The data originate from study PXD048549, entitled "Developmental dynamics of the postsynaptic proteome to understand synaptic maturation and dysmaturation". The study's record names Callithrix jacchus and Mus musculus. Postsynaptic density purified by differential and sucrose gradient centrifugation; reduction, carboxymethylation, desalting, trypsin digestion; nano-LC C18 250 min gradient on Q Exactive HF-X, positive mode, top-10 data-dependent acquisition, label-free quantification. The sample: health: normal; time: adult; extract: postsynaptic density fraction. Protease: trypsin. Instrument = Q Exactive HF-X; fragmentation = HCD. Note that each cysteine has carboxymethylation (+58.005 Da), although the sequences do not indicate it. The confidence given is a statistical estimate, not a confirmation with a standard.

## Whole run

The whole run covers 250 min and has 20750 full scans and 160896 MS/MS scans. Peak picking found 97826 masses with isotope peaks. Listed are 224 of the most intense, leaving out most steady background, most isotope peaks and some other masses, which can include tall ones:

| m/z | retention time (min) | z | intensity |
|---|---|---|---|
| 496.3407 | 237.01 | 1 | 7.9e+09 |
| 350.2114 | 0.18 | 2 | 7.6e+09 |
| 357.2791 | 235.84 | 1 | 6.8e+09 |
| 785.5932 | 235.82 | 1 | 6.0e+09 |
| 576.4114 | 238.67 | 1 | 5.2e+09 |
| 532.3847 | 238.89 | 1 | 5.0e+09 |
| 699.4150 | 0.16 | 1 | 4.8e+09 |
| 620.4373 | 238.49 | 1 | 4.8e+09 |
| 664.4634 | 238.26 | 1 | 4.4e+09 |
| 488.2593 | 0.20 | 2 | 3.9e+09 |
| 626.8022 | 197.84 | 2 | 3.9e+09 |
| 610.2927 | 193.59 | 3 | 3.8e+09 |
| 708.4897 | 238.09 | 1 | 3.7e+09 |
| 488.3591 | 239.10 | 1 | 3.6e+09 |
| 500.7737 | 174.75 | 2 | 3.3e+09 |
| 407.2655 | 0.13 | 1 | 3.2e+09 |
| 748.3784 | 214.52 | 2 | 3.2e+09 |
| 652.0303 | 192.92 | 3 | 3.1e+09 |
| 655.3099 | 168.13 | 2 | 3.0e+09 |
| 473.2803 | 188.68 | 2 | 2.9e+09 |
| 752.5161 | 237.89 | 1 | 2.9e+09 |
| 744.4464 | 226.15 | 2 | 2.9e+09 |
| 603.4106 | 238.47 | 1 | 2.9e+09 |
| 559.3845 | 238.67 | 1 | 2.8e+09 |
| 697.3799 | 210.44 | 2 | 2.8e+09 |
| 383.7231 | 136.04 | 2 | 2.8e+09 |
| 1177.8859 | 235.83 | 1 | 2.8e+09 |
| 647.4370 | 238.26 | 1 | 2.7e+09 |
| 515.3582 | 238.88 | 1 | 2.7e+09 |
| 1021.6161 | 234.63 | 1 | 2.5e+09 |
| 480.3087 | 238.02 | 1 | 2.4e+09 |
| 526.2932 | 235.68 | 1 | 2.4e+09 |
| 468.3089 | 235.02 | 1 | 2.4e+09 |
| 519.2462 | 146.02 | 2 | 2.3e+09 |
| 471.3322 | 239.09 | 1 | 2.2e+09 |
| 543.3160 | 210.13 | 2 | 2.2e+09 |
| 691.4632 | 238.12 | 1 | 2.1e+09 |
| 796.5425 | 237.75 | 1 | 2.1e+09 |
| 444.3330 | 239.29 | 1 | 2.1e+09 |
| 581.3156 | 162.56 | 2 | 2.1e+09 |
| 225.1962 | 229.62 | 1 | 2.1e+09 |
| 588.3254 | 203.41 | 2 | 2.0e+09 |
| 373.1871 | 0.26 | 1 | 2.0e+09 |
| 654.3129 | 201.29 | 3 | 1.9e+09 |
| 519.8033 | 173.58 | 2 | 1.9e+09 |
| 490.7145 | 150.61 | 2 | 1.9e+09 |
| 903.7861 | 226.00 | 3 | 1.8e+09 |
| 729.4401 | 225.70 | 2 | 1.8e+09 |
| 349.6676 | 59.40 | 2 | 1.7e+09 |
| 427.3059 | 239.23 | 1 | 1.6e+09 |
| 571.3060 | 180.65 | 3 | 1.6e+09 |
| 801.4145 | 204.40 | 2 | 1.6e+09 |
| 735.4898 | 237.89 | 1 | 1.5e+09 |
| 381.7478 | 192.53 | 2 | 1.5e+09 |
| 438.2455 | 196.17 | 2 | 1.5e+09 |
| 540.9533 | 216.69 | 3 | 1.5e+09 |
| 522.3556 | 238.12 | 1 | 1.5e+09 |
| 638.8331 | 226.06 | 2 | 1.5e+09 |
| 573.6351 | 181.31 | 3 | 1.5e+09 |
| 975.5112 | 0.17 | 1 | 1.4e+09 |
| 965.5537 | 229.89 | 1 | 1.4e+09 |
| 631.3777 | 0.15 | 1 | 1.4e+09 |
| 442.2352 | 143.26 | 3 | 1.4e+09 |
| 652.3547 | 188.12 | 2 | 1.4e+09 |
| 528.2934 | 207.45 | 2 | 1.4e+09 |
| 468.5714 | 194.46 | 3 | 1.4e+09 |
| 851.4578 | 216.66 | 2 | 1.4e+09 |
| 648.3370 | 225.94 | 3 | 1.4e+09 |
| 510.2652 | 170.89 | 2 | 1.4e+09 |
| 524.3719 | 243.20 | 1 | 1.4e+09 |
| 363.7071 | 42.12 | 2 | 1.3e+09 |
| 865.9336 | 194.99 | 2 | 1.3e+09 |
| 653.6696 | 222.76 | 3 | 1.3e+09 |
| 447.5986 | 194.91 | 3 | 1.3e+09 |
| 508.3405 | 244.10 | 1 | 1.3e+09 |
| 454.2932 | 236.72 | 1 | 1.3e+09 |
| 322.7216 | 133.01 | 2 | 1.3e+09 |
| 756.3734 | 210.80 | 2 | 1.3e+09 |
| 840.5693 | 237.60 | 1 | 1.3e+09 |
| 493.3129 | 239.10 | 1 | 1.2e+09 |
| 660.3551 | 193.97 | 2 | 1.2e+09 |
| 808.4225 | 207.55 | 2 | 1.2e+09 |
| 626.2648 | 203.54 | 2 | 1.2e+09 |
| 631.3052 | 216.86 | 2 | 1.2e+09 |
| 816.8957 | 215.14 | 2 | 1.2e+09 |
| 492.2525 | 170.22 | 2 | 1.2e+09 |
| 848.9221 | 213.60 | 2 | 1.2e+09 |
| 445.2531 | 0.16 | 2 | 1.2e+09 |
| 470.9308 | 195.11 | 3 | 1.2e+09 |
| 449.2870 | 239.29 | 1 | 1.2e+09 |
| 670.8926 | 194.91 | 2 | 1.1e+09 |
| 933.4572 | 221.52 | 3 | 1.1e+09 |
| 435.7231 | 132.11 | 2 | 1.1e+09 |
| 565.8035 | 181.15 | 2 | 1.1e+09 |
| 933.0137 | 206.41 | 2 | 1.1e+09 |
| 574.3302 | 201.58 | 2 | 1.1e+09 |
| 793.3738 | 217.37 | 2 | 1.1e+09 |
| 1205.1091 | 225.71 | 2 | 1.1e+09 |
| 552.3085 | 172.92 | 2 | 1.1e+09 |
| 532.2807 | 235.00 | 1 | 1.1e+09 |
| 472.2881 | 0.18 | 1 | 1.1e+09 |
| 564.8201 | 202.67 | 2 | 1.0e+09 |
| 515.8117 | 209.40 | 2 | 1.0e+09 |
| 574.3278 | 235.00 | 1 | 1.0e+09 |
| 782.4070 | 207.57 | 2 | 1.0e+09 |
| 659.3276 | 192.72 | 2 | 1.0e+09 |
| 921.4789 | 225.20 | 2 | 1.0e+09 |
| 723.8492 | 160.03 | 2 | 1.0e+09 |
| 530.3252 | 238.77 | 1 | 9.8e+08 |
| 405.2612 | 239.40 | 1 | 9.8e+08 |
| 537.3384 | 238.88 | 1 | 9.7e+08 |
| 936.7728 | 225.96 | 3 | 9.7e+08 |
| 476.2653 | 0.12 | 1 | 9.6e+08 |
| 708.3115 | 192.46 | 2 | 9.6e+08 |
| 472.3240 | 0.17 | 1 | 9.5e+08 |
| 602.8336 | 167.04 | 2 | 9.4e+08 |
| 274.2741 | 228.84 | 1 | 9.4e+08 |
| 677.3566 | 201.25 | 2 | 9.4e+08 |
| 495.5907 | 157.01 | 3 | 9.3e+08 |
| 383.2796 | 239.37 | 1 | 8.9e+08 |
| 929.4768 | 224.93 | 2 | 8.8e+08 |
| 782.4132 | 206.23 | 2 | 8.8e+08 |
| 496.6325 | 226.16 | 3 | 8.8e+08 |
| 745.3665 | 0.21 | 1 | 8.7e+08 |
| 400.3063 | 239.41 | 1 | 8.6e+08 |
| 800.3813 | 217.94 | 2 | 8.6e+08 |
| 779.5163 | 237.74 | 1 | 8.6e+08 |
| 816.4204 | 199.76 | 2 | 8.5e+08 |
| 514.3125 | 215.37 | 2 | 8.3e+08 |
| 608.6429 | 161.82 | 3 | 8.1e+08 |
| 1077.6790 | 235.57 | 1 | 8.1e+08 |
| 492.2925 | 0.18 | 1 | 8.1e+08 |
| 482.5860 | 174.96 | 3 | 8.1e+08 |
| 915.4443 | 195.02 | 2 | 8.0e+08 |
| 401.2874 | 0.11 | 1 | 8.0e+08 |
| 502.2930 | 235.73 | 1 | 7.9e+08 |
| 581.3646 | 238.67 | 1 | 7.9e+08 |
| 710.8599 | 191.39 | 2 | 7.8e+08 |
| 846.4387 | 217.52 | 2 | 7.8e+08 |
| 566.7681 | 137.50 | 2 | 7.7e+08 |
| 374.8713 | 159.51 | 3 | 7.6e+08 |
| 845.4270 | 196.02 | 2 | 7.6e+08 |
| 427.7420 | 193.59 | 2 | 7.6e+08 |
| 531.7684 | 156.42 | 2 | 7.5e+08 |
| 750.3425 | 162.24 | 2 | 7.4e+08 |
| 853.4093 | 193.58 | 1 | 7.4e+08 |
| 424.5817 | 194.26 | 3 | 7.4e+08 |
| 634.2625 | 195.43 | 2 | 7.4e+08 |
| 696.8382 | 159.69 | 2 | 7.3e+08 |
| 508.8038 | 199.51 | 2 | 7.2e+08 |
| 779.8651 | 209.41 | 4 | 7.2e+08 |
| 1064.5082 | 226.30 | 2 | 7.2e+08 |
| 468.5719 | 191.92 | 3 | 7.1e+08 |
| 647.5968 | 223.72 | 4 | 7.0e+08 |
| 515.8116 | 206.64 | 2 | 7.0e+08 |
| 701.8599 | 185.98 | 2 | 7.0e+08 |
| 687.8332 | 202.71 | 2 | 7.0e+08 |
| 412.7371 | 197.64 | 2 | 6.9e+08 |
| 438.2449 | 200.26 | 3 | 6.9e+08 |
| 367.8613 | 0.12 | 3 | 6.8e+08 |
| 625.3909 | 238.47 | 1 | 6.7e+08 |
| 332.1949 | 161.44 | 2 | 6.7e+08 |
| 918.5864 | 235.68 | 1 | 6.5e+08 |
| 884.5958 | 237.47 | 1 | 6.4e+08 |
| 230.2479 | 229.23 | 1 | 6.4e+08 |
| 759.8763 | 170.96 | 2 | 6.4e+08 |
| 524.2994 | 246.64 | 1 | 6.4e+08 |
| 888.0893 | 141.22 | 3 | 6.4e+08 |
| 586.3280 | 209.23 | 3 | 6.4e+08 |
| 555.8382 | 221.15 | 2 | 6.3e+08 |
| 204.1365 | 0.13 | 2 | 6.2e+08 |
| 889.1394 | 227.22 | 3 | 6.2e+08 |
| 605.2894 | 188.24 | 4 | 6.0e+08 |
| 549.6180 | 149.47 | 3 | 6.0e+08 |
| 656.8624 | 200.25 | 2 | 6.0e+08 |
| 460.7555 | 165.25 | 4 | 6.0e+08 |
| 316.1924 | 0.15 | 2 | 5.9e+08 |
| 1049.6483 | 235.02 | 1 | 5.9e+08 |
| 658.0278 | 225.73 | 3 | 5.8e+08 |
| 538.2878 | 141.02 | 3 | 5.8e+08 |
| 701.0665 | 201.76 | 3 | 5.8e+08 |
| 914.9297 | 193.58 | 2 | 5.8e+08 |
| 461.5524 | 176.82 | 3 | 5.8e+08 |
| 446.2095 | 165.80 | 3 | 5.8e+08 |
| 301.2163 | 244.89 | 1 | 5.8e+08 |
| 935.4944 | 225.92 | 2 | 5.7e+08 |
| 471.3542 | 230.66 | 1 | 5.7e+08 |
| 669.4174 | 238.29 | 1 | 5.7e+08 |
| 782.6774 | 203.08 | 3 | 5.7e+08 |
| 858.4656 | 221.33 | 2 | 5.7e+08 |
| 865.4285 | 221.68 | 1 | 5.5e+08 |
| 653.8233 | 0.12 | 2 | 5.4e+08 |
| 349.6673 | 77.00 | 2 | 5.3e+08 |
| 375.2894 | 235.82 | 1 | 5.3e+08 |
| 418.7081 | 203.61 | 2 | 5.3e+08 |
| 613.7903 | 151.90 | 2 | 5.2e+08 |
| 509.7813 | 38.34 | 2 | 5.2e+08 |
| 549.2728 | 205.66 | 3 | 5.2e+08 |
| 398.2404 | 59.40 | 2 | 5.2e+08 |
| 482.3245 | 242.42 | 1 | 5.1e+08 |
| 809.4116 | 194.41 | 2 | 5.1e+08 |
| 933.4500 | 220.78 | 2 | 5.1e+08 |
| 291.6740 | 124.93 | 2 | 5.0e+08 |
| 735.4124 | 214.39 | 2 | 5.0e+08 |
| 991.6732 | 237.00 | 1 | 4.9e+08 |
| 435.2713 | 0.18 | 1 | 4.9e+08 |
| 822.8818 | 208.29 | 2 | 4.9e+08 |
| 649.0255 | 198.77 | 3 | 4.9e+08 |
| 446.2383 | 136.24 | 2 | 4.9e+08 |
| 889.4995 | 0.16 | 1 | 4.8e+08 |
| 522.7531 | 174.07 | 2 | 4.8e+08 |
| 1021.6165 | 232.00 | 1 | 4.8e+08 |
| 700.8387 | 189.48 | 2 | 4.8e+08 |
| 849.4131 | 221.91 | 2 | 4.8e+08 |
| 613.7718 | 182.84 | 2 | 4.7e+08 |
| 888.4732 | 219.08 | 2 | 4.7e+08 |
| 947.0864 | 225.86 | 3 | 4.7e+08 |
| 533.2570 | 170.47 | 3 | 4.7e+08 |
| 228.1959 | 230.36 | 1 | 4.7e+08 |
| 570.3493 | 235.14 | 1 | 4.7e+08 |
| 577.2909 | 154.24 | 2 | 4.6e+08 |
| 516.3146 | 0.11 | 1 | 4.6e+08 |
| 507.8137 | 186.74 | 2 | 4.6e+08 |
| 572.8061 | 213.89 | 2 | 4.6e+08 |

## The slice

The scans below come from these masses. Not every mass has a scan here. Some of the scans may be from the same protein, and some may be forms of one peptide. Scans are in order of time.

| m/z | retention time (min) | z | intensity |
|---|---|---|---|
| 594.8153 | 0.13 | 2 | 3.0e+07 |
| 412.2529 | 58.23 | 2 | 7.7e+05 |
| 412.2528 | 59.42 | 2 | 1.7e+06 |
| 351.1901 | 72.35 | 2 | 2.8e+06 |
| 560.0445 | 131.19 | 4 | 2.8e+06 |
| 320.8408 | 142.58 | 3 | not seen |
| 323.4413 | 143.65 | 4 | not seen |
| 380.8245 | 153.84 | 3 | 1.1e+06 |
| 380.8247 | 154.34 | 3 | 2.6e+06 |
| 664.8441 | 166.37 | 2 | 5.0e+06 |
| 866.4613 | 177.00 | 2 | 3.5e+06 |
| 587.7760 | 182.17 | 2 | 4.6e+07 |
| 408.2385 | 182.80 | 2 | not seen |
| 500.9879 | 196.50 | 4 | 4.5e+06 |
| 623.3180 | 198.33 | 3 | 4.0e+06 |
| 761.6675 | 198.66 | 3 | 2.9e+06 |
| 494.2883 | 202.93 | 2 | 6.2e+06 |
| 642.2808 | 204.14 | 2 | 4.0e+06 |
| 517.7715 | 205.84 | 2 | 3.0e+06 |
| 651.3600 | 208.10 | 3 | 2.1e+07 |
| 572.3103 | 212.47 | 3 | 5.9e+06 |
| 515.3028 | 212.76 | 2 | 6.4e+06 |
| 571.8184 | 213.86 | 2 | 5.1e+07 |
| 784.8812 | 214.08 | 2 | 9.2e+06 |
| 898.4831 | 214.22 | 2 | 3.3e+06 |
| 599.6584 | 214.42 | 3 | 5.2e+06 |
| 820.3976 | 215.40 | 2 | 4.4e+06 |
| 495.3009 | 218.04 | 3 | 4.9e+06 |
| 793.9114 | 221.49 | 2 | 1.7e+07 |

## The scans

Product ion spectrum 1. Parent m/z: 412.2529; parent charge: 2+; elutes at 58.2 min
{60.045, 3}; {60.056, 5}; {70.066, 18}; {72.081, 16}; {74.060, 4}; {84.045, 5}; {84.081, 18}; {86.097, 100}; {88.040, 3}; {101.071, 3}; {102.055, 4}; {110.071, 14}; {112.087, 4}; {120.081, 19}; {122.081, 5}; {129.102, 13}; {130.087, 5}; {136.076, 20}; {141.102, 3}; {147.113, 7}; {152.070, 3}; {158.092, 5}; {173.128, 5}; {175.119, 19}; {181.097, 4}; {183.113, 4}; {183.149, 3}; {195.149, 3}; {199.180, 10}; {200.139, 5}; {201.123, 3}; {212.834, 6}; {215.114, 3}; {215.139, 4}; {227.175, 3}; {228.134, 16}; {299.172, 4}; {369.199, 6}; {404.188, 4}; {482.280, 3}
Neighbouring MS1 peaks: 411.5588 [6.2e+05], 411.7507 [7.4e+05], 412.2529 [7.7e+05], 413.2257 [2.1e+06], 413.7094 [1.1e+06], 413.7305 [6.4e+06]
Labelled peaks: 175.119 = y1; 369.199 = y3; 482.280 = y4; 228.134 = b2; 158.092 = y1-NH3; 200.139 = a2; 199.180 = LI-CO internal; 227.175 = LI internal; 86.097 = imm. L/I; 110.071 = imm. H; 112.087 = imm. R-NH3
Best hit: INLIGHR as its M+1 isotope - 0.90
Protein: Ankyrin repeat and sterile alpha motif domain containing 1B (ANKS1B, U3DD23)

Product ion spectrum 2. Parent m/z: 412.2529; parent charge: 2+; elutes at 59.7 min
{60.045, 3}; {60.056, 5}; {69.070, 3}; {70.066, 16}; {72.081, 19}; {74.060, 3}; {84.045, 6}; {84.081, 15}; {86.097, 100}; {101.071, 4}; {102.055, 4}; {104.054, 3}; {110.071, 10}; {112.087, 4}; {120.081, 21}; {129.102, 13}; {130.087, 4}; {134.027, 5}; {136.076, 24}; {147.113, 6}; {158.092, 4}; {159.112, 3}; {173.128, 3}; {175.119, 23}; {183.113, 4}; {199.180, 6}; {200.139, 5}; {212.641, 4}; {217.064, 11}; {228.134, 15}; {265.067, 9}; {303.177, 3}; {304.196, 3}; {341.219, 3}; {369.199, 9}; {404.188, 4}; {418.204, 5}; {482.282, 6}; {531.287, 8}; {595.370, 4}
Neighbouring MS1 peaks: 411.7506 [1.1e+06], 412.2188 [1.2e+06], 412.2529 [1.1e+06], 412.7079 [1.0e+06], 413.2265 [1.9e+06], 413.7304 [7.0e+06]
Labelled peaks: 175.119 = y1; 369.199 = y3; 482.282 = y4; 595.370 = y5; 228.134 = b2; 341.219 = b3; 158.092 = y1-NH3; 200.139 = a2; 86.097 = imm. L/I; 110.071 = imm. H; 112.087 = imm. R-NH3
Best hit: INLIGHR as its M+1 isotope - 0.90
Protein: Ankyrin repeat and sterile alpha motif domain containing 1B (ANKS1B, U3DD23)

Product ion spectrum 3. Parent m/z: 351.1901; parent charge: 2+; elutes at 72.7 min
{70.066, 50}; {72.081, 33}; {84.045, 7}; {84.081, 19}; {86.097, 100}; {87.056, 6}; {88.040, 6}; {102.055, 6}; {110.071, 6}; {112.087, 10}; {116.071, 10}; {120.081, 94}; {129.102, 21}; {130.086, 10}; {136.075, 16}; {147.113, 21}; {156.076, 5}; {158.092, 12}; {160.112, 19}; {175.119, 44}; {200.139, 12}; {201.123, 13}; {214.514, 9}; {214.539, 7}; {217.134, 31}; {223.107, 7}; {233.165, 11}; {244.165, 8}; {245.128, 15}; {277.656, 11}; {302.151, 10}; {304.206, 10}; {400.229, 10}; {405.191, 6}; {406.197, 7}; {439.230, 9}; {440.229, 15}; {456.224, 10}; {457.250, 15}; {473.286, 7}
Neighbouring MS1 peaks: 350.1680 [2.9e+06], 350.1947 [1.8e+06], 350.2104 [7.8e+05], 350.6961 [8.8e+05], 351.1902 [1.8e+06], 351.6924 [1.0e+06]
Labelled peaks: 175.119 = y1; 400.229 = y4; 457.250 = y5; 245.128 = b2; 302.151 = b3; 456.224 = b5; 158.092 = y1-NH3; 440.229 = y5-NH3; 217.134 = a2; 70.066 = imm. P; 86.097 = imm. L/I; 112.087 = imm. R-NH3
Best hit: MLGPGAR - 0.90
Protein: FGF1 intracellular binding protein (FIBP, A0A8J8Y1N2)

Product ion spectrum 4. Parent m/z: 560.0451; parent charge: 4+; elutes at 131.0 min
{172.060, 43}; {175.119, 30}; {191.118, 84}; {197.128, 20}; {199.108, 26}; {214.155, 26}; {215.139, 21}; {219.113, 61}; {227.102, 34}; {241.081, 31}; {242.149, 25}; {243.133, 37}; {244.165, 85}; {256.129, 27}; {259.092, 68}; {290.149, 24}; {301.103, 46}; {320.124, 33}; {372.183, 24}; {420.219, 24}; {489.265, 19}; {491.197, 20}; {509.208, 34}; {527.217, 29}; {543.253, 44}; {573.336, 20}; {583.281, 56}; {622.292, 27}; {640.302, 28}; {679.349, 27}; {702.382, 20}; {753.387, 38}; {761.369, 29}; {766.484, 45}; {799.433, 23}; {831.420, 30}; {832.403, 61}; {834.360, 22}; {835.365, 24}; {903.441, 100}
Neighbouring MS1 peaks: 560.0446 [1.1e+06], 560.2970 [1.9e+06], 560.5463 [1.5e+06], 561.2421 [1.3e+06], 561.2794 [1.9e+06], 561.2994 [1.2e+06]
Labelled peaks: 244.165 = y2; 766.484 = y7; 799.433 = y14++; 527.217 = b6; 640.302 = b7; 509.208 = b6-H2O; 622.292 = b7-H2O
Best hit: GGHSSTLPESFENKPSKPIPK - 0.60
Protein: Ankyrin repeat and sterile alpha motif domain containing 1B (ANKS1B, U3DD23), if the peptide is right

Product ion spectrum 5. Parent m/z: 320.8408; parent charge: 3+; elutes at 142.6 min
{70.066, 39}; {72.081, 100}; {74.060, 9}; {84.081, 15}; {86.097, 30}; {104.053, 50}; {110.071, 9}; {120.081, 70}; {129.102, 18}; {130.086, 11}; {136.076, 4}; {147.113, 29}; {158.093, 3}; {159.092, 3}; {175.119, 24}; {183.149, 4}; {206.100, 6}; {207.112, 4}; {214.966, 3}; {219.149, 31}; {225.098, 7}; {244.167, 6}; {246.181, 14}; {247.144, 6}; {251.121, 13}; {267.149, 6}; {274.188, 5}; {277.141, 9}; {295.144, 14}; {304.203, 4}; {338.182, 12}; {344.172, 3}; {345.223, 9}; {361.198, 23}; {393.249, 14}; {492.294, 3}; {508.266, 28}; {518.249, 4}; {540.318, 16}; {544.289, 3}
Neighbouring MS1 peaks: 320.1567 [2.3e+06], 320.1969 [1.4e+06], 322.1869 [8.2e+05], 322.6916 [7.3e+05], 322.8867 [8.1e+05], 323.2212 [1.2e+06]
Labelled peaks: 175.119 = y1; 274.188 = y2; 345.223 = y3; 492.294 = y4; 225.098 = b2; 338.182 = b3; 344.172 = b6++; 158.093 = y1-NH3; 72.081 = imm. V; 86.097 = imm. L/I; 104.053 = imm. M; 110.071 = imm. H; 120.081 = imm. F
Best hit: SHLMFAVR - 0.99
Protein: TSC22 domain family member 4 (TSC22D4, U3D407)

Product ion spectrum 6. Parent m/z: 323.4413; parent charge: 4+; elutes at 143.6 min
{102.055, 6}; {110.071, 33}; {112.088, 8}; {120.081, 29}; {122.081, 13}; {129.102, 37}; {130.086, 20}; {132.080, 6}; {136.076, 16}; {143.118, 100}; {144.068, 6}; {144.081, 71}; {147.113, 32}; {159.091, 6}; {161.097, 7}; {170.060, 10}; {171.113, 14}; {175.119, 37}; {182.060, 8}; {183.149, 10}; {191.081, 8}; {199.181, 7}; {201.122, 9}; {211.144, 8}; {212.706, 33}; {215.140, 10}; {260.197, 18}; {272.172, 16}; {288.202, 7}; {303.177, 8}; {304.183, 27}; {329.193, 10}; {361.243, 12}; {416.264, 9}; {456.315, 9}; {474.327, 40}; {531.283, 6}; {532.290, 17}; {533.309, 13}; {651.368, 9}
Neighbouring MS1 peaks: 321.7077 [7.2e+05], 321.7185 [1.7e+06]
Labelled peaks: 175.119 = y1; 272.172 = y2; 329.193 = y3; 304.183 = b2; 201.122 = b3++; 651.368 = b5; 144.081 = b2-NH3++; 110.071 = imm. H; 112.088 = imm. R-NH3; 120.081 = imm. F
Best hit: RFPLHPLTGPR - 0.98
Protein: Ankyrin repeat and sterile alpha motif domain containing 1B (ANKS1B, U3DD23)

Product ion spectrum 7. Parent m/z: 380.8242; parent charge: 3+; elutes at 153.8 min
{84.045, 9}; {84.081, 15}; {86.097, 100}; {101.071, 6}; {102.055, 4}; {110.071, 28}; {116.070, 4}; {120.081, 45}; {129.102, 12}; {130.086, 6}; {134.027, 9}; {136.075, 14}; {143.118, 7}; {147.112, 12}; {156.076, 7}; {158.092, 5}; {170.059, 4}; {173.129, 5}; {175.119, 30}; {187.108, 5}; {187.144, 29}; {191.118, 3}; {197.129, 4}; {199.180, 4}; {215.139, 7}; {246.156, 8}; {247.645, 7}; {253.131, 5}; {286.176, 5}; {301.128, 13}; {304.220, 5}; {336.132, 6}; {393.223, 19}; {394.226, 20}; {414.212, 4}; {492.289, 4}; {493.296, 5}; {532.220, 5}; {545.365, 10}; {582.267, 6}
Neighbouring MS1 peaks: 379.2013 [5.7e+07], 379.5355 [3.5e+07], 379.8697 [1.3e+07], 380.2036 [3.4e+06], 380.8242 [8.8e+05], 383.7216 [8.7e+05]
Labelled peaks: 175.119 = y1; 336.132 = y2; 582.267 = y4; 158.092 = y1-NH3; 134.027 = a1; 110.071 = imm. H; 120.081 = imm. F; 136.075 = imm. Y
Best hit: CPYHFVCR - 0.90
Protein: Adenylate cyclase type 1 (ADCY1, A0A8I3VVY4)

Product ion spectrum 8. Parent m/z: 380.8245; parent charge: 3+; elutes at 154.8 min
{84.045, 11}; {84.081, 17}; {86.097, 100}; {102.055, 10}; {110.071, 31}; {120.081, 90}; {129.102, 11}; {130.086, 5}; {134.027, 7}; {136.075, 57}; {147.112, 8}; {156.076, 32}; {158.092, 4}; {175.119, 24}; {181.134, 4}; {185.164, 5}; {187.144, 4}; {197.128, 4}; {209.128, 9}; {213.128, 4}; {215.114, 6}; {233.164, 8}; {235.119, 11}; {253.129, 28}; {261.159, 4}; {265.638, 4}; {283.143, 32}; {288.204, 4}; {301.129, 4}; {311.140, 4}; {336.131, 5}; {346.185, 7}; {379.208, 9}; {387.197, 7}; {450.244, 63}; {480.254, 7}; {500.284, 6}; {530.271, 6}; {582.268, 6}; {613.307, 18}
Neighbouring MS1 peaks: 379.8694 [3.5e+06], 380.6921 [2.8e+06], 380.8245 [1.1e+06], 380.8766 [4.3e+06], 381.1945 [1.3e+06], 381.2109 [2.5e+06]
The same precursor as scan 7. The peaks in common include that scan's y1, y2 and y4.
Labelled peaks: 175.119 = y1; 336.131 = y2; 582.268 = y4; 158.092 = y1-NH3; 134.027 = a1; 110.071 = imm. H; 120.081 = imm. F; 136.075 = imm. Y
Best hit: CPYHFVCR - 0.90
Protein: Adenylate cyclase type 1 (ADCY1, A0A8I3VVY4)

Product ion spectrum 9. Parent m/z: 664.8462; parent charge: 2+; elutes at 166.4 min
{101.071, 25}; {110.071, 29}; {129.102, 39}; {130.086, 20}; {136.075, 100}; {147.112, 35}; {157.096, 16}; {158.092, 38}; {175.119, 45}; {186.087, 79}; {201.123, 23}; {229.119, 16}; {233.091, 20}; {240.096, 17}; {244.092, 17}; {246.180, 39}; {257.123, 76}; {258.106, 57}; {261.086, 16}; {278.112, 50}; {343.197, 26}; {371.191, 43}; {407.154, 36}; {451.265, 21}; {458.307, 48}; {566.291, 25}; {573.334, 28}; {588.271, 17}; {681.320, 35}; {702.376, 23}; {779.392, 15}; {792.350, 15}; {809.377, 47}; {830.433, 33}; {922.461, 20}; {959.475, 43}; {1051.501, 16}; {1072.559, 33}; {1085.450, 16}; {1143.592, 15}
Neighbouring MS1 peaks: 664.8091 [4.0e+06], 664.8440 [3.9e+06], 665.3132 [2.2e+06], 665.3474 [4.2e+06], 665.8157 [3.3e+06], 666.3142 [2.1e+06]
Labelled peaks: 175.119 = y1; 458.307 = y4; 573.334 = y5; 702.376 = y6; 830.433 = y7; 959.475 = y8; 1072.559 = y9; 1143.592 = y10; 186.087 = b2; 257.123 = b3; 240.096 = b3-NH3; 158.092 = a2; 371.191 = LEQ internal; 101.071 = imm. Q
Best hit: NAALEQEN[Deamidated]GLLR - 0.99
Protein: TSC22 domain family member 4 (TSC22D4, U3D407)

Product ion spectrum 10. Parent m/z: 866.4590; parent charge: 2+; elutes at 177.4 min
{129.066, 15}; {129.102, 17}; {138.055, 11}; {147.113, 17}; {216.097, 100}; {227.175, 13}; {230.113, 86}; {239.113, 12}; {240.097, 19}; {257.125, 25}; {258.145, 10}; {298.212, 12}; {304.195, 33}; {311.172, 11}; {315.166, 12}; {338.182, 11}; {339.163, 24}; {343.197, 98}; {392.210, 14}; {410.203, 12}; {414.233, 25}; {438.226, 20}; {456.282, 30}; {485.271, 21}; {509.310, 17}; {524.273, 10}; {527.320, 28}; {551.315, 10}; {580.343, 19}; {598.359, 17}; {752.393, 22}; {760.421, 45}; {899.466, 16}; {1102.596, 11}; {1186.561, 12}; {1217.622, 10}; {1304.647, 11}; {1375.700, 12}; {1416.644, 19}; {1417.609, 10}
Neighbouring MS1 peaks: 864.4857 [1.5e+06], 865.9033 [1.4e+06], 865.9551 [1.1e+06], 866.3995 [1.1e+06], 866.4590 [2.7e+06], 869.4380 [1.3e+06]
Labelled peaks: 147.113 = y1; 524.273 = y10++; 343.197 = b3; 414.233 = b4; 485.271 = b5; 598.359 = b6; 129.102 = y1-H2O; 580.343 = b6-H2O
Best hit: QLTAALSASQSLTPTDK - 0.45
Protein: Thiosulfate sulfurtransferase/rhodanese-like domain-containing protein 2 (Tstd2, Q3U269, Mus musculus), if the peptide is right

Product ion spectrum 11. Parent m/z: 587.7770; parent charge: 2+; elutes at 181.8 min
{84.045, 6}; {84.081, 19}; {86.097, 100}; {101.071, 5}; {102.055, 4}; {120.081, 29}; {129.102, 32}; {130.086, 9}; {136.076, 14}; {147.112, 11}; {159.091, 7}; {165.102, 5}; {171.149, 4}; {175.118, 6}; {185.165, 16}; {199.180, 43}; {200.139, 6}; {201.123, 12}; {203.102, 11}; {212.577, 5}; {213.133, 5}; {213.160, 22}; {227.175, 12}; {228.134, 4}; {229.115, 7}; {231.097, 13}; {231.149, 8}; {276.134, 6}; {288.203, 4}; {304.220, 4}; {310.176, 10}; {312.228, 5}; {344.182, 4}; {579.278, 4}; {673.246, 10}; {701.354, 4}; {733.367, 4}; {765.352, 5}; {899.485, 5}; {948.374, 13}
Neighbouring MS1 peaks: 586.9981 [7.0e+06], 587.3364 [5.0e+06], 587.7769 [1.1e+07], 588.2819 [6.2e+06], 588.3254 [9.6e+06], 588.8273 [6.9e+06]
Labelled peaks: 147.112 = y1; 310.176 = y2; 673.246 = y5; 948.374 = y7; 227.175 = b2; 129.102 = y1-H2O; 130.086 = y1-NH3; 199.180 = a2; 276.134 = FQ internal; 84.045 = imm. Q-NH3; 84.081 = imm. K-NH3; 86.097 = imm. L/I; 101.071 = imm. Q; 120.081 = imm. F; 136.076 = imm. Y
Best hit: LIFQSCDYK - 0.99
Protein: Ankyrin repeat and sterile alpha motif domain containing 1B (ANKS1B, U3DD23)

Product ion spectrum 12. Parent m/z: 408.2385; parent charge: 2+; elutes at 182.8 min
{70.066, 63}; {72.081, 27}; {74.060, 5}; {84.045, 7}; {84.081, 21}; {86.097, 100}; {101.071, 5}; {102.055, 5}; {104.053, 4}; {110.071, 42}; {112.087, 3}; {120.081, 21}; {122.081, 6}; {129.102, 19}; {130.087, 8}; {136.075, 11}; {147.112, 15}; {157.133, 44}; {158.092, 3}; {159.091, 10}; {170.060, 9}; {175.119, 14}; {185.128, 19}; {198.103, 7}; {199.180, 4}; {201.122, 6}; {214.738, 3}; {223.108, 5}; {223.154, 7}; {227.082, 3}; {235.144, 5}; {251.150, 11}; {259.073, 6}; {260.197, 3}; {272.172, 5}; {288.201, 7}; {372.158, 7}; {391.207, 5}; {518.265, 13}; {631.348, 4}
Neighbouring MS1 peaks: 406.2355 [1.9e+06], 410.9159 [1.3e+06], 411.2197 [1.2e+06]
Labelled peaks: 147.112 = y1; 260.197 = y2; 518.265 = y4; 631.348 = y5; 185.128 = b2; 129.102 = y1-H2O; 130.087 = y1-NH3; 157.133 = a2; 259.073 = PC internal; 372.158 = IPC internal; 70.066 = imm. P; 84.081 = imm. K-NH3; 86.097 = imm. L/I
Best hit: AIIPCIK - 0.60; alternatively AILPCIK - 0.25
Mass alone cannot separate the I and L versions.
Protein: Eukaryotic initiation factor 4A-II (Eif4a2, P10630, Mus musculus) (or a close relative)

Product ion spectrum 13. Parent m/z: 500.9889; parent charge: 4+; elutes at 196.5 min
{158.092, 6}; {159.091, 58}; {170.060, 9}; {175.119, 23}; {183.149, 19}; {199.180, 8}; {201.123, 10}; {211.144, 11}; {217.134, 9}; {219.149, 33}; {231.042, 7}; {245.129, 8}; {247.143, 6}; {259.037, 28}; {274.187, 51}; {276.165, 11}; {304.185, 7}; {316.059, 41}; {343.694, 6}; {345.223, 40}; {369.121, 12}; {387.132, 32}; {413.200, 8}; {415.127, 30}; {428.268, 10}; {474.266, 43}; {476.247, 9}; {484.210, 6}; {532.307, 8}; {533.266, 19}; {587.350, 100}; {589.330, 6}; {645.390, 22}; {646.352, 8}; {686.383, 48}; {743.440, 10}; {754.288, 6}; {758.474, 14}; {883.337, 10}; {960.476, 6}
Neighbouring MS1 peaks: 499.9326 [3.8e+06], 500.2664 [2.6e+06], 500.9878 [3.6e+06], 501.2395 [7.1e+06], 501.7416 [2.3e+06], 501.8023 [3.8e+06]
Labelled peaks: 175.119 = y1; 274.187 = y2; 476.247 = y4; 589.330 = y5; 686.383 = y6; 343.694 = y6++; 247.143 = b2; 158.092 = y1-NH3; 219.149 = a2; 413.200 = PLSD internal; 754.288 = PCRSDH internal; 159.091 = imm. W
Best hit: FVEPCRSDHWPLSDVR - 0.90
Protein: FGF1 intracellular binding protein (FIBP, A0A8J8Y1N2)

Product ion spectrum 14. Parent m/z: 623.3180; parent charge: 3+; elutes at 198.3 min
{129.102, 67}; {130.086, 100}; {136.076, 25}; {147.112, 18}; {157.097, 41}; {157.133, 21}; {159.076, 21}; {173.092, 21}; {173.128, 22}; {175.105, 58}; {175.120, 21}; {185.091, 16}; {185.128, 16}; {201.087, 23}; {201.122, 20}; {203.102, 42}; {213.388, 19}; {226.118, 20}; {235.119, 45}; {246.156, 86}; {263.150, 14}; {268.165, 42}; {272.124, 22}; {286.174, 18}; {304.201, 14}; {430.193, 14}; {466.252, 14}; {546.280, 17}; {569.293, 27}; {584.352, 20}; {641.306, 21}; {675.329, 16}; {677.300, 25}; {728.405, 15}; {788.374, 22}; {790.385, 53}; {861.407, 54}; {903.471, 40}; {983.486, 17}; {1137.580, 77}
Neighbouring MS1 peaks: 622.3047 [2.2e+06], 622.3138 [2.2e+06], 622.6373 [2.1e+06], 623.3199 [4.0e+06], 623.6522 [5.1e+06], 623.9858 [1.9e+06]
Labelled peaks: 175.120 = y1; 246.156 = y2; 677.300 = y6; 790.385 = y7; 903.471 = y8; 1137.580 = y10; 569.293 = y10++; 203.102 = b2; 185.091 = b2-H2O; 175.105 = a2
Best hit: TTGGSLDVPHIIMQGDAR - 0.90
Protein: Ankyrin repeat and sterile alpha motif domain containing 1B (ANKS1B, U3DD23)

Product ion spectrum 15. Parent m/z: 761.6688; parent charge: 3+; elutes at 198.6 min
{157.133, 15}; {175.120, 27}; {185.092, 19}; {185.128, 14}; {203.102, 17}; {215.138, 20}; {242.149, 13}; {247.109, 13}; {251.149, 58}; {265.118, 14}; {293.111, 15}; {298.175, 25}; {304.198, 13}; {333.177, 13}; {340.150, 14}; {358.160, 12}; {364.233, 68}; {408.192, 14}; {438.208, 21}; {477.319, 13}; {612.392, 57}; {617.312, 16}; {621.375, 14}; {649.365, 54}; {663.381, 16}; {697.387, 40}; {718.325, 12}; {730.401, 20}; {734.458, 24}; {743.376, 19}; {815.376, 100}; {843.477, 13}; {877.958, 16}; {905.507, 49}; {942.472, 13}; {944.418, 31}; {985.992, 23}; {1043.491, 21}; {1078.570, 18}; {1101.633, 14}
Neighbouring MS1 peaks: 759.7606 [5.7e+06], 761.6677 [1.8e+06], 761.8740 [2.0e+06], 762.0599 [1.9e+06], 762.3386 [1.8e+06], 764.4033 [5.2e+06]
Labelled peaks: 175.120 = y1; 718.325 = y6; 815.376 = y7; 408.192 = y7++; 944.418 = y8; 1043.491 = y9; 203.102 = b2; 185.092 = b2-H2O; 298.175 = b3-H2O; 340.150 = EVE-H2O internal; 358.160 = EVE internal
Best hit: TTLACLN[Deamidated]GDYEVEPGYGHER - 0.85
Protein: Adenylate cyclase type 1 (ADCY1, A0A8I3VVY4)

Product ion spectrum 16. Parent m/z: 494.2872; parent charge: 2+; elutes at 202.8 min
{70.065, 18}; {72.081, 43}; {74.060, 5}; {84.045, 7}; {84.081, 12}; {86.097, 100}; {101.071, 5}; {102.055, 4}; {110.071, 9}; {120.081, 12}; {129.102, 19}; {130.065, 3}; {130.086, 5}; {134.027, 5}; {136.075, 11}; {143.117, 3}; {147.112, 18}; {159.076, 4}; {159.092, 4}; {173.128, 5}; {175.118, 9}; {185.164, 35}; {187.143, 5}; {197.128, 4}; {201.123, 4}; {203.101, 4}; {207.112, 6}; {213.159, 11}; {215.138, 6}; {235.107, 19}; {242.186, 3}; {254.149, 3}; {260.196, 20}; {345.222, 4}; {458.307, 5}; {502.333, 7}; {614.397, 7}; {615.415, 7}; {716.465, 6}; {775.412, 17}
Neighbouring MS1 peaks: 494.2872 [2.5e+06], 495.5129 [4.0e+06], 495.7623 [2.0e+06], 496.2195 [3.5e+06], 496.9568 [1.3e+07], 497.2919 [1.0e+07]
Labelled peaks: 175.118 = y1; 345.222 = y3; 458.307 = y4; 614.397 = y6; 775.412 = y7; 213.159 = b2; 185.164 = a2; 72.081 = imm. V; 86.097 = imm. L/I
Best hit: VLCGVLGLR - 0.75; alternatively VLCGVIGLR - 0.25
Mass alone cannot separate the I and L versions.
Protein: Adenylate cyclase type 1 (ADCY1, A0A8I3VVY4) (or a close relative)

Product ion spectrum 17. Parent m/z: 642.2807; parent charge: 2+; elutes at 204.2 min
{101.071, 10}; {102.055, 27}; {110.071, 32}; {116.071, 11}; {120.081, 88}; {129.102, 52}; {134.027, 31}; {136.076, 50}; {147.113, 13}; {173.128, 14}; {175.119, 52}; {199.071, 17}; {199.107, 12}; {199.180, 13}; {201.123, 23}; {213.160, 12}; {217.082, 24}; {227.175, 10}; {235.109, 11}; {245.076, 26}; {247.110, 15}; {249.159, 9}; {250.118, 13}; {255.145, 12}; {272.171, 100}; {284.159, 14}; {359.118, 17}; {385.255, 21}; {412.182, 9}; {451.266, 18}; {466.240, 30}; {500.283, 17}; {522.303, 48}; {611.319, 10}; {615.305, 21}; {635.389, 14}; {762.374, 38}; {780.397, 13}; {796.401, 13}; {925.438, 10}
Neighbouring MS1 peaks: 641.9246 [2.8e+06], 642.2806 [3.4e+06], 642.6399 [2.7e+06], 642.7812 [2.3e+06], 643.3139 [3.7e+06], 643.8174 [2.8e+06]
Labelled peaks: 175.119 = y1; 272.171 = y2; 385.255 = y3; 500.283 = y4; 615.305 = y5; 762.374 = y6; 925.438 = y7; 245.076 = b2; 359.118 = b3; 255.145 = y2-NH3; 217.082 = a2; 102.055 = imm. E; 120.081 = imm. F; 136.076 = imm. Y
Best hit: N[Deamidated]ENYFDDIPR - 0.98
Protein: Ankyrin repeat and sterile alpha motif domain containing 1B (ANKS1B, U3DD23)

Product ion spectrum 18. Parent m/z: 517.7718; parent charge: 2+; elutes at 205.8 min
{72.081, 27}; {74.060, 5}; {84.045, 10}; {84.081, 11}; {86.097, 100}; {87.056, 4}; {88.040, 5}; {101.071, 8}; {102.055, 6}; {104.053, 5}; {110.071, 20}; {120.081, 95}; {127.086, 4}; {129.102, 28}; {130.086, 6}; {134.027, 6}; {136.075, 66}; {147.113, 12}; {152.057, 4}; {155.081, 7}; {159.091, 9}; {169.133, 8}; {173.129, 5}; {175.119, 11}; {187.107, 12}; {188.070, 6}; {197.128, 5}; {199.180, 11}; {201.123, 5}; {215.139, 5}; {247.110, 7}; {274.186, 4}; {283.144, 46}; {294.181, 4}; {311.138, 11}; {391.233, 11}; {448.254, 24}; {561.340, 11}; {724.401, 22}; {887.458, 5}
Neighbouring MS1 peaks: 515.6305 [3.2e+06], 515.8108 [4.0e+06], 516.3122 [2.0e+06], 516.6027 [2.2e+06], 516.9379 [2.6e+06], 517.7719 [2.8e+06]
Labelled peaks: 147.113 = y1; 294.181 = y2; 391.233 = y3; 448.254 = y4; 561.340 = y5; 724.401 = y6; 887.458 = y7; 311.138 = b2; 129.102 = y1-H2O; 130.086 = y1-NH3; 283.144 = a2; 127.086 = GP-CO internal; 155.081 = GP internal; 84.081 = imm. K-NH3; 86.097 = imm. L/I; 120.081 = imm. F; 136.075 = imm. Y
Best hit: FYYLGPFK - 0.99
Protein: Cadherin-10 (CDH10, U3DZ47)

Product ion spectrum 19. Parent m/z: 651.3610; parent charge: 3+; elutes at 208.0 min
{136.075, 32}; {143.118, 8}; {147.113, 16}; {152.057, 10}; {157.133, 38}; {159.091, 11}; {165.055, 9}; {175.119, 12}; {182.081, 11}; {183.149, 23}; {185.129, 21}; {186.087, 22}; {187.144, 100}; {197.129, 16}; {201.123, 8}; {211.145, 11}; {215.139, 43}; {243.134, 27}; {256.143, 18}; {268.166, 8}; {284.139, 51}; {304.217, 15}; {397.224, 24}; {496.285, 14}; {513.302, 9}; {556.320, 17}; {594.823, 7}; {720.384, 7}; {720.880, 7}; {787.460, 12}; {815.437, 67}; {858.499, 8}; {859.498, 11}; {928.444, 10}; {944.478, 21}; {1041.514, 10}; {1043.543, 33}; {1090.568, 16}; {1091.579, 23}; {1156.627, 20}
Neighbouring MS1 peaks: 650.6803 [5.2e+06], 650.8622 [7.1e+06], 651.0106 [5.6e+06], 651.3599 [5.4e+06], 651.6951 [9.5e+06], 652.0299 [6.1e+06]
Labelled peaks: 175.119 = y1; 815.437 = y7; 944.478 = y8; 1043.543 = y9; 1156.627 = y10; 720.384 = y12++; 215.139 = b2; 513.302 = b5; 197.129 = b2-H2O; 268.166 = b3-H2O; 187.144 = a2; 157.133 = LA-CO internal; 183.149 = LP-CO internal; 185.129 = LA internal; 186.087 = AN internal; 211.145 = LP internal; 256.143 = PW-CO internal; 284.139 = PW internal; 397.224 = LPW internal; 159.091 = imm. W; 720.880 = y12++ iso1
Best hit: TLANLPWIVEPGQETKR - 0.90
Protein: Ankyrin repeat and sterile alpha motif domain containing 1B (ANKS1B, U3DD23)

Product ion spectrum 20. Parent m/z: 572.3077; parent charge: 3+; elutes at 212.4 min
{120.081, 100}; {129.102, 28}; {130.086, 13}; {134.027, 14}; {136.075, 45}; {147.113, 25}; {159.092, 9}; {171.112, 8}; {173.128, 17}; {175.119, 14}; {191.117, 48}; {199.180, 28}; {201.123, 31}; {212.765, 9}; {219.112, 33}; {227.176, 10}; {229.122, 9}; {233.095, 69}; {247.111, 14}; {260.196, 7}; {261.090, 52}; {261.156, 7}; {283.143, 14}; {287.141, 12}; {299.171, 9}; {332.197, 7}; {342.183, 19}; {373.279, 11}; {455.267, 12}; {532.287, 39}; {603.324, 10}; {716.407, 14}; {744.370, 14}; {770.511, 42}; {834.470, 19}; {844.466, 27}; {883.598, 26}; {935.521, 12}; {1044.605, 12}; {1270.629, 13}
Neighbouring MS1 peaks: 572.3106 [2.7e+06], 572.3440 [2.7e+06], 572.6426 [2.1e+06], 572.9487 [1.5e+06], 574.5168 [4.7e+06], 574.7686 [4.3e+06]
Labelled peaks: 147.113 = y1; 834.470 = y7; 935.521 = y8; 1270.629 = y11; 219.112 = b2; 332.197 = b3; 129.102 = y1-H2O; 130.086 = y1-NH3; 191.117 = a2; 120.081 = imm. F; 136.075 = imm. Y
Best hit: AFLIN[Deamidated]GYTSMDLLKK - 0.75
Protein: Ankyrin repeat and sterile alpha motif domain containing 1B (ANKS1B, U3DD23), if the peptide is right

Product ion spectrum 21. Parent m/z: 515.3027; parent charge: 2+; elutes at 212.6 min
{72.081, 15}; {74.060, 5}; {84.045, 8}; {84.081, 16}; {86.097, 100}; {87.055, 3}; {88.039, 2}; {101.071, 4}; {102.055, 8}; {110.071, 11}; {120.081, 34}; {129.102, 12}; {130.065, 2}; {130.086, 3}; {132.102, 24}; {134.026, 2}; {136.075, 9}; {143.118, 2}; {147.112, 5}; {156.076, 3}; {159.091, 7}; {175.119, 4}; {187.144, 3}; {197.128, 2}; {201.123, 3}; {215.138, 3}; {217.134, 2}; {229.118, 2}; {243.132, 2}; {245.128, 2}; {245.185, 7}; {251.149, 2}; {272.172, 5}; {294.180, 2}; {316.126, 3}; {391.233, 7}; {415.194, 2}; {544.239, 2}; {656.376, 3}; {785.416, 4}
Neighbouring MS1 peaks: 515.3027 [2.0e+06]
Labelled peaks: 132.102 = y1; 245.185 = y2; 656.376 = b5; 785.416 = b6; 201.123 = EV-CO internal; 215.138 = EL-CO internal; 229.118 = EV internal; 243.132 = EL internal; 316.126 = WE internal; 544.239 = WEVE internal; 72.081 = imm. V; 84.045 = imm. E-H2O; 84.081 = imm. K-NH3; 86.097 = imm. L/I; 102.055 = imm. E; 159.091 = imm. W
Best hit: KIWEVELI - 0.35
Protein: Ankyrin repeat and sterile alpha motif domain containing 1B (ANKS1B, U3DD23), if the peptide is right

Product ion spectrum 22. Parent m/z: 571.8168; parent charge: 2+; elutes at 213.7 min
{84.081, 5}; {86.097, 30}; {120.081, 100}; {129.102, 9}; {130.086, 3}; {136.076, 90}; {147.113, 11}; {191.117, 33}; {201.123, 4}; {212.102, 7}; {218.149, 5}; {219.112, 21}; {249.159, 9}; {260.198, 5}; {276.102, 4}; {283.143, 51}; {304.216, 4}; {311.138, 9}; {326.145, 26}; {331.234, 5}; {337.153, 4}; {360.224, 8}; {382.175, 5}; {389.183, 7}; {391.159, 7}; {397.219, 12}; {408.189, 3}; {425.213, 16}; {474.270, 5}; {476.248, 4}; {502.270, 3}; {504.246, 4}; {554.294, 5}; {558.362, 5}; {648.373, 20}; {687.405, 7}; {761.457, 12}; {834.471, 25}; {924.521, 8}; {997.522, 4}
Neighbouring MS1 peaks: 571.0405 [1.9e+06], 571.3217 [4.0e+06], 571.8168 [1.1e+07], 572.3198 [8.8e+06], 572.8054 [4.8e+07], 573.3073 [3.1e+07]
Labelled peaks: 147.113 = y1; 260.198 = y2; 648.373 = y6; 761.457 = y7; 924.521 = y8; 219.112 = b2; 382.175 = b3; 129.102 = y1-H2O; 130.086 = y1-NH3; 191.117 = a2; 276.102 = GSM internal; 389.183 = LGSM internal; 84.081 = imm. K-NH3; 86.097 = imm. L/I; 120.081 = imm. F; 136.076 = imm. Y
Best hit: AFYLGSMLIK - 0.99
Protein: Ankyrin repeat and sterile alpha motif domain containing 1B (ANKS1B, U3DD23)
Probably mixed in: FYFENLLAK, charge 2, m/z 572.81; its peaks: 218.149 = y2; 311.138 = b2; 331.234 = y3; 558.362 = y5; 687.405 = y6; 834.471 = y7

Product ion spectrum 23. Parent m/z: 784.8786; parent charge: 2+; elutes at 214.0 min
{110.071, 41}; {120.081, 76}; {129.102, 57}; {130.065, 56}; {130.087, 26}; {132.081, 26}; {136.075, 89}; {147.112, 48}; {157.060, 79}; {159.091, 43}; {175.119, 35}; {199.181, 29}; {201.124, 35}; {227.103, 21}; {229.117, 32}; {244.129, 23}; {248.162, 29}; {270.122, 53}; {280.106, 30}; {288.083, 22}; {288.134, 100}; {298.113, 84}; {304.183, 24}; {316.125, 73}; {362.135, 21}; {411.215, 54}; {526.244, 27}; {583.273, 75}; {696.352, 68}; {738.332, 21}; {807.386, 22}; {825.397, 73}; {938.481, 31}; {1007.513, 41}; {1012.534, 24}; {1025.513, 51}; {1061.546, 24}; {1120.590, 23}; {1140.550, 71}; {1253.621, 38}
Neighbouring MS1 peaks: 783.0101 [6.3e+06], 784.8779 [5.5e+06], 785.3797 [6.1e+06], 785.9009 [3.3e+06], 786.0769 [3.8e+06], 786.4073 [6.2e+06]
Labelled peaks: 147.112 = y1; 248.162 = y2; 526.244 = y4; 583.273 = y5; 696.352 = y6; 825.397 = y7; 938.481 = y8; 1025.513 = y9; 1140.550 = y10; 1253.621 = y11; 316.125 = b2; 129.102 = y1-H2O; 130.087 = y1-NH3; 807.386 = y7-H2O; 1007.513 = y9-H2O; 298.113 = b2-H2O; 288.134 = a2; 201.124 = SI internal; 229.117 = LD internal; 136.075 = imm. Y; 159.091 = imm. W
Best hit: EWLDSIELGDYTK - 0.99
Protein: Ankyrin repeat and sterile alpha motif domain containing 1B (ANKS1B, U3DD23)

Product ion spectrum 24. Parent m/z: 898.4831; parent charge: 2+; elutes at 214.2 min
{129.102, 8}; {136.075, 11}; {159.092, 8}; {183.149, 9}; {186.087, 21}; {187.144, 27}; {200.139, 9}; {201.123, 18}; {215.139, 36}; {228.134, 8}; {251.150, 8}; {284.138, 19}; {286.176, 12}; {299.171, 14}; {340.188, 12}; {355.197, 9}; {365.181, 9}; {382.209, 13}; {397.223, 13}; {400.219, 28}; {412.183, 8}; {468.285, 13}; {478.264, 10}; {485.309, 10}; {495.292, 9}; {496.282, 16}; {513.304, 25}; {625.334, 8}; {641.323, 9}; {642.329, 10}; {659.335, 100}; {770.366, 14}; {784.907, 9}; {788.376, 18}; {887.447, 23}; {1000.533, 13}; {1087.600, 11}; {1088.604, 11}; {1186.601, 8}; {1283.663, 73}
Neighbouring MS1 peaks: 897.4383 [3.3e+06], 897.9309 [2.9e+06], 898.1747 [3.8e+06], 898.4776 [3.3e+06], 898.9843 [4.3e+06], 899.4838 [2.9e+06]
Against scan 19, the neutral mass is about 156.11 Da lighter. Shared peaks include scan 19's b2 and b5. Moved by the same mass, divided by the ion's charge: scan 19's y7 to 659.335 (y6 here), y8 to 788.376 (y7 here), y9 to 887.447 (y8 here), y10 to 1000.533 (y9 here), y12++ to 642.329 (y11++ here).
Labelled peaks: 659.335 = y6; 788.376 = y7; 887.447 = y8; 1000.533 = y9; 1186.601 = y10; 1283.663 = y11; 642.329 = y11++; 215.139 = b2; 286.176 = b3; 400.219 = b4; 513.304 = b5; 129.102 = y1-H2O; 641.323 = y6-H2O; 770.366 = y7-H2O; 382.209 = b4-H2O; 495.292 = b5-H2O; 187.144 = a2; 485.309 = a5; 186.087 = AN internal; 200.139 = NL-CO internal; 228.134 = NL internal; 284.138 = PW internal; 299.171 = LAN internal; 397.223 = LPW internal; 412.183 = EPGQ internal; 625.334 = PWIVE internal; 159.092 = imm. W
Best hit: TLANLPWIVEPGQETK - 0.99
Protein: Ankyrin repeat and sterile alpha motif domain containing 1B (ANKS1B, U3DD23)

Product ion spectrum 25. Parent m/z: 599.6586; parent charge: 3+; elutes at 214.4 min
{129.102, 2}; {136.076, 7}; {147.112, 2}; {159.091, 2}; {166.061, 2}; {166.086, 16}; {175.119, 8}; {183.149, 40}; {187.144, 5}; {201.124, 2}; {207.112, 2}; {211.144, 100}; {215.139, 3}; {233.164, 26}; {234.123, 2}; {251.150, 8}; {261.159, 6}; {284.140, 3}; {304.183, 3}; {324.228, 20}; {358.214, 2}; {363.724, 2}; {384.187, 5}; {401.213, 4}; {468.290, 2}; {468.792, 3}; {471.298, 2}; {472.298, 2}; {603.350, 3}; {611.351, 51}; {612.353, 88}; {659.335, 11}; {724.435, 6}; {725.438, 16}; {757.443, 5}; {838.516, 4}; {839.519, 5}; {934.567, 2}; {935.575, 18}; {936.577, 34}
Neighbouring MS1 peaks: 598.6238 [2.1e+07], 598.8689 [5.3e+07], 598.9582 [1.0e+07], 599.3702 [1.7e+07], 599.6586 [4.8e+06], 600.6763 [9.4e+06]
Labelled peaks: none
Best hit: unassigned

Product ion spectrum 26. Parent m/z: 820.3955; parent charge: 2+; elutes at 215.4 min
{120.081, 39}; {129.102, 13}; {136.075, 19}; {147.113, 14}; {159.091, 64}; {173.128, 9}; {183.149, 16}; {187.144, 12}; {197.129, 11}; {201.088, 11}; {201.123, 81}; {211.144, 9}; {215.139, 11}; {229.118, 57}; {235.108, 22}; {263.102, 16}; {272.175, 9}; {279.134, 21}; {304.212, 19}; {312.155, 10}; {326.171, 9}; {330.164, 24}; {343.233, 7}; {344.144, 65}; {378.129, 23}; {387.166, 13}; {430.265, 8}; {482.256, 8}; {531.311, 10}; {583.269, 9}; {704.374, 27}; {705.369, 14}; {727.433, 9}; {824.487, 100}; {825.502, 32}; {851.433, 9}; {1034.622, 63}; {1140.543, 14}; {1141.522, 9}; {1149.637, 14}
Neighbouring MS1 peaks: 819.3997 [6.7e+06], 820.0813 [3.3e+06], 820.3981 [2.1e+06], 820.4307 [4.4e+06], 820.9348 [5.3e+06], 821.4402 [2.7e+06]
Against scan 23, the neutral mass is about 71.03 Da heavier. Shared peaks include that scan's y1, y5 and y10. Moved by the same mass: that scan's b2 to 387.166 (b3 here).
Labelled peaks: 147.113 = y1; 583.269 = y5; 1140.543 = y10; 201.088 = b2; 387.166 = b3; 129.102 = y1-H2O; 136.075 = imm. Y; 159.091 = imm. W
Best hit: AEWLDSIELGDYTK - 0.75
Protein: Ankyrin repeat and sterile alpha motif domain containing 1B (ANKS1B, U3DD23), if the peptide is right

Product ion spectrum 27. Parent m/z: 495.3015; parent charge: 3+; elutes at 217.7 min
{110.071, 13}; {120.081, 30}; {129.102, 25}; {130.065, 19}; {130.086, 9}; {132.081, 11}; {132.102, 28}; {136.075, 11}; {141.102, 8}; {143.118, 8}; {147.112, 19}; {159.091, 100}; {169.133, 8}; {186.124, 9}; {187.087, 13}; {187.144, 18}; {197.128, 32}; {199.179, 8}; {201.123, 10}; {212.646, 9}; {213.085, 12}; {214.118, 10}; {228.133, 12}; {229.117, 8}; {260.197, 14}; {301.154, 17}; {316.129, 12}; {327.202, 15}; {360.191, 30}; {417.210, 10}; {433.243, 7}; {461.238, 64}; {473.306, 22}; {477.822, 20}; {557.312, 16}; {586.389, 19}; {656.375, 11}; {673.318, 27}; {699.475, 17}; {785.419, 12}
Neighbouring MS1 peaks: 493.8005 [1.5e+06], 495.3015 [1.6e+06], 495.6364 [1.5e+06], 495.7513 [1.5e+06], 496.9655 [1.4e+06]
Labelled peaks: 147.112 = y1; 260.197 = y2; 473.306 = y4; 586.389 = y5; 699.475 = y6; 557.312 = b4; 656.375 = b5; 785.419 = b6; 129.102 = y1-H2O; 130.086 = y1-NH3; 327.202 = INV internal; 159.091 = imm. W
Best hit: KIWEVELINVLK - 0.99
Protein: Ankyrin repeat and sterile alpha motif domain containing 1B (ANKS1B, U3DD23)

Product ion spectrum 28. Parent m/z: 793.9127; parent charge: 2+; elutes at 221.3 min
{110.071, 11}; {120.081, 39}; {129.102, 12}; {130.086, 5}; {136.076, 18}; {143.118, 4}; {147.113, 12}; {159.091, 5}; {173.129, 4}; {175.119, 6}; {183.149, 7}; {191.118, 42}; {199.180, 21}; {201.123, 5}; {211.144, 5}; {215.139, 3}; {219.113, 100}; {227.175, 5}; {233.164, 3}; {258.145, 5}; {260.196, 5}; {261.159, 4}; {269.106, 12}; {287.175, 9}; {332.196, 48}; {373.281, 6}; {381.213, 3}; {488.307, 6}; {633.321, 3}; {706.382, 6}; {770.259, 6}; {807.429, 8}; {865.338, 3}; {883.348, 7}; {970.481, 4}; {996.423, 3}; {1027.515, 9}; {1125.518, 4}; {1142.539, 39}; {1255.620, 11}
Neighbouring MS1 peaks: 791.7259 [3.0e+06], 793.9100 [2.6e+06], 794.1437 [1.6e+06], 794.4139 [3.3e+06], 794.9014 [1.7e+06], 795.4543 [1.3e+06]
Labelled peaks: 147.113 = y1; 260.196 = y2; 373.281 = y3; 488.307 = y4; 706.382 = y6; 807.429 = y7; 970.481 = y8; 1027.515 = y9; 1142.539 = y10; 1255.620 = y11; 219.113 = b2; 332.196 = b3; 129.102 = y1-H2O; 130.086 = y1-NH3; 1125.518 = y10-NH3; 191.118 = a2; 199.180 = LI-CO internal; 227.175 = LI internal; 233.164 = FL-CO internal; 261.159 = FL internal; 120.081 = imm. F; 136.076 = imm. Y
Best hit: AFLIN[Deamidated]GYTSMDLLK - 0.99
Protein: Ankyrin repeat and sterile alpha motif domain containing 1B (ANKS1B, U3DD23)

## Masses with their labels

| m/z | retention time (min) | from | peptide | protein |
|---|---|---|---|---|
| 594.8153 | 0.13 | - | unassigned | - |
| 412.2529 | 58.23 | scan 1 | INLIGHR as its M+1 isotope | ANKS1B |
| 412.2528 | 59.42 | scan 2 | INLIGHR as its M+1 isotope | ANKS1B |
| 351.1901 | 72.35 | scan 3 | MLGPGAR | FIBP |
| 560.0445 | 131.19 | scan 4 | GGHSSTLPESFENKPSKPIPK (uncertain) | ANKS1B, if the peptide is right |
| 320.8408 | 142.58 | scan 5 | SHLMFAVR | TSC22D4 |
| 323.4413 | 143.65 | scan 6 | RFPLHPLTGPR | ANKS1B |
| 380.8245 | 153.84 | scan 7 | CPYHFVCR | ADCY1 |
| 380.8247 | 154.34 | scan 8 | CPYHFVCR | ADCY1 |
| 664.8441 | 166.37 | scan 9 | NAALEQEN[Deamidated]GLLR | TSC22D4 |
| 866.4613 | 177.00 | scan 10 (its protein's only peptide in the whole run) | QLTAALSASQSLTPTDK (only a guess) | Tstd2, if the peptide is right (rests on one peptide) |
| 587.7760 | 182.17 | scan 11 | LIFQSCDYK | ANKS1B |
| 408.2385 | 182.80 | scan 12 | AIIPCIK (I or L uncertain) | Eif4a2 (or a close relative) |
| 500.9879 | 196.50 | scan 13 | FVEPCRSDHWPLSDVR | FIBP |
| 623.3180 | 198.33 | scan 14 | TTGGSLDVPHIIMQGDAR | ANKS1B |
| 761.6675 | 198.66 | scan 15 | TTLACLN[Deamidated]GDYEVEPGYGHER | ADCY1 |
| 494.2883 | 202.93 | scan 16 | VLCGVLGLR (I or L uncertain) | ADCY1 (or a close relative) |
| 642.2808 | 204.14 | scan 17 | N[Deamidated]ENYFDDIPR | ANKS1B |
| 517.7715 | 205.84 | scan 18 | FYYLGPFK | CDH10 |
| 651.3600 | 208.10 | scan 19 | TLANLPWIVEPGQETKR | ANKS1B |
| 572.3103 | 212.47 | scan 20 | AFLIN[Deamidated]GYTSMDLLKK (uncertain) | ANKS1B, if the peptide is right |
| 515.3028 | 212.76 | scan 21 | KIWEVELI (only a guess) | ANKS1B, if the peptide is right |
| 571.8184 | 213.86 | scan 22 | AFYLGSMLIK | ANKS1B |
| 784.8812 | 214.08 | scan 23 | EWLDSIELGDYTK | ANKS1B |
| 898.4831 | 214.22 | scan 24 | TLANLPWIVEPGQETK | ANKS1B |
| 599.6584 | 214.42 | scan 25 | unassigned | - |
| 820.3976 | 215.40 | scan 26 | AEWLDSIELGDYTK (uncertain) | ANKS1B, if the peptide is right |
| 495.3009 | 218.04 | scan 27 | KIWEVELINVLK | ANKS1B |
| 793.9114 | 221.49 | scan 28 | AFLIN[Deamidated]GYTSMDLLK | ANKS1B |

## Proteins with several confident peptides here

- Scans 1, 2, 6, 11, 14, 17, 19, 22, 23, 24, 27 and 28: 11 peptides of Ankyrin repeat and sterile alpha motif domain containing 1B (ANKS1B, U3DD23). These scans cover residues 25-35, 117-162, 209-226, 230-239, 305-323 and 483-499 of its 510 residues. Scans 4, 20, 21 and 26 may belong here too.
- Scans 3 and 13: 2 peptides of FGF1 intracellular binding protein (FIBP, A0A8J8Y1N2). These scans cover residues 1-7 and 341-356 of its 406 residues.
- Scans 5 and 9: 2 peptides of TSC22 domain family member 4 (TSC22D4, U3D407). These scans cover residues 331-338 and 355-366 of its 395 residues.
- Scans 7, 8, 15 and 16: 3 peptides of Adenylate cyclase type 1 (ADCY1, A0A8I3VVY4). These scans cover residues 404-412, 449-468 and 1037-1044 of its 1125 residues. 1 of the peptides could also come from a close relative.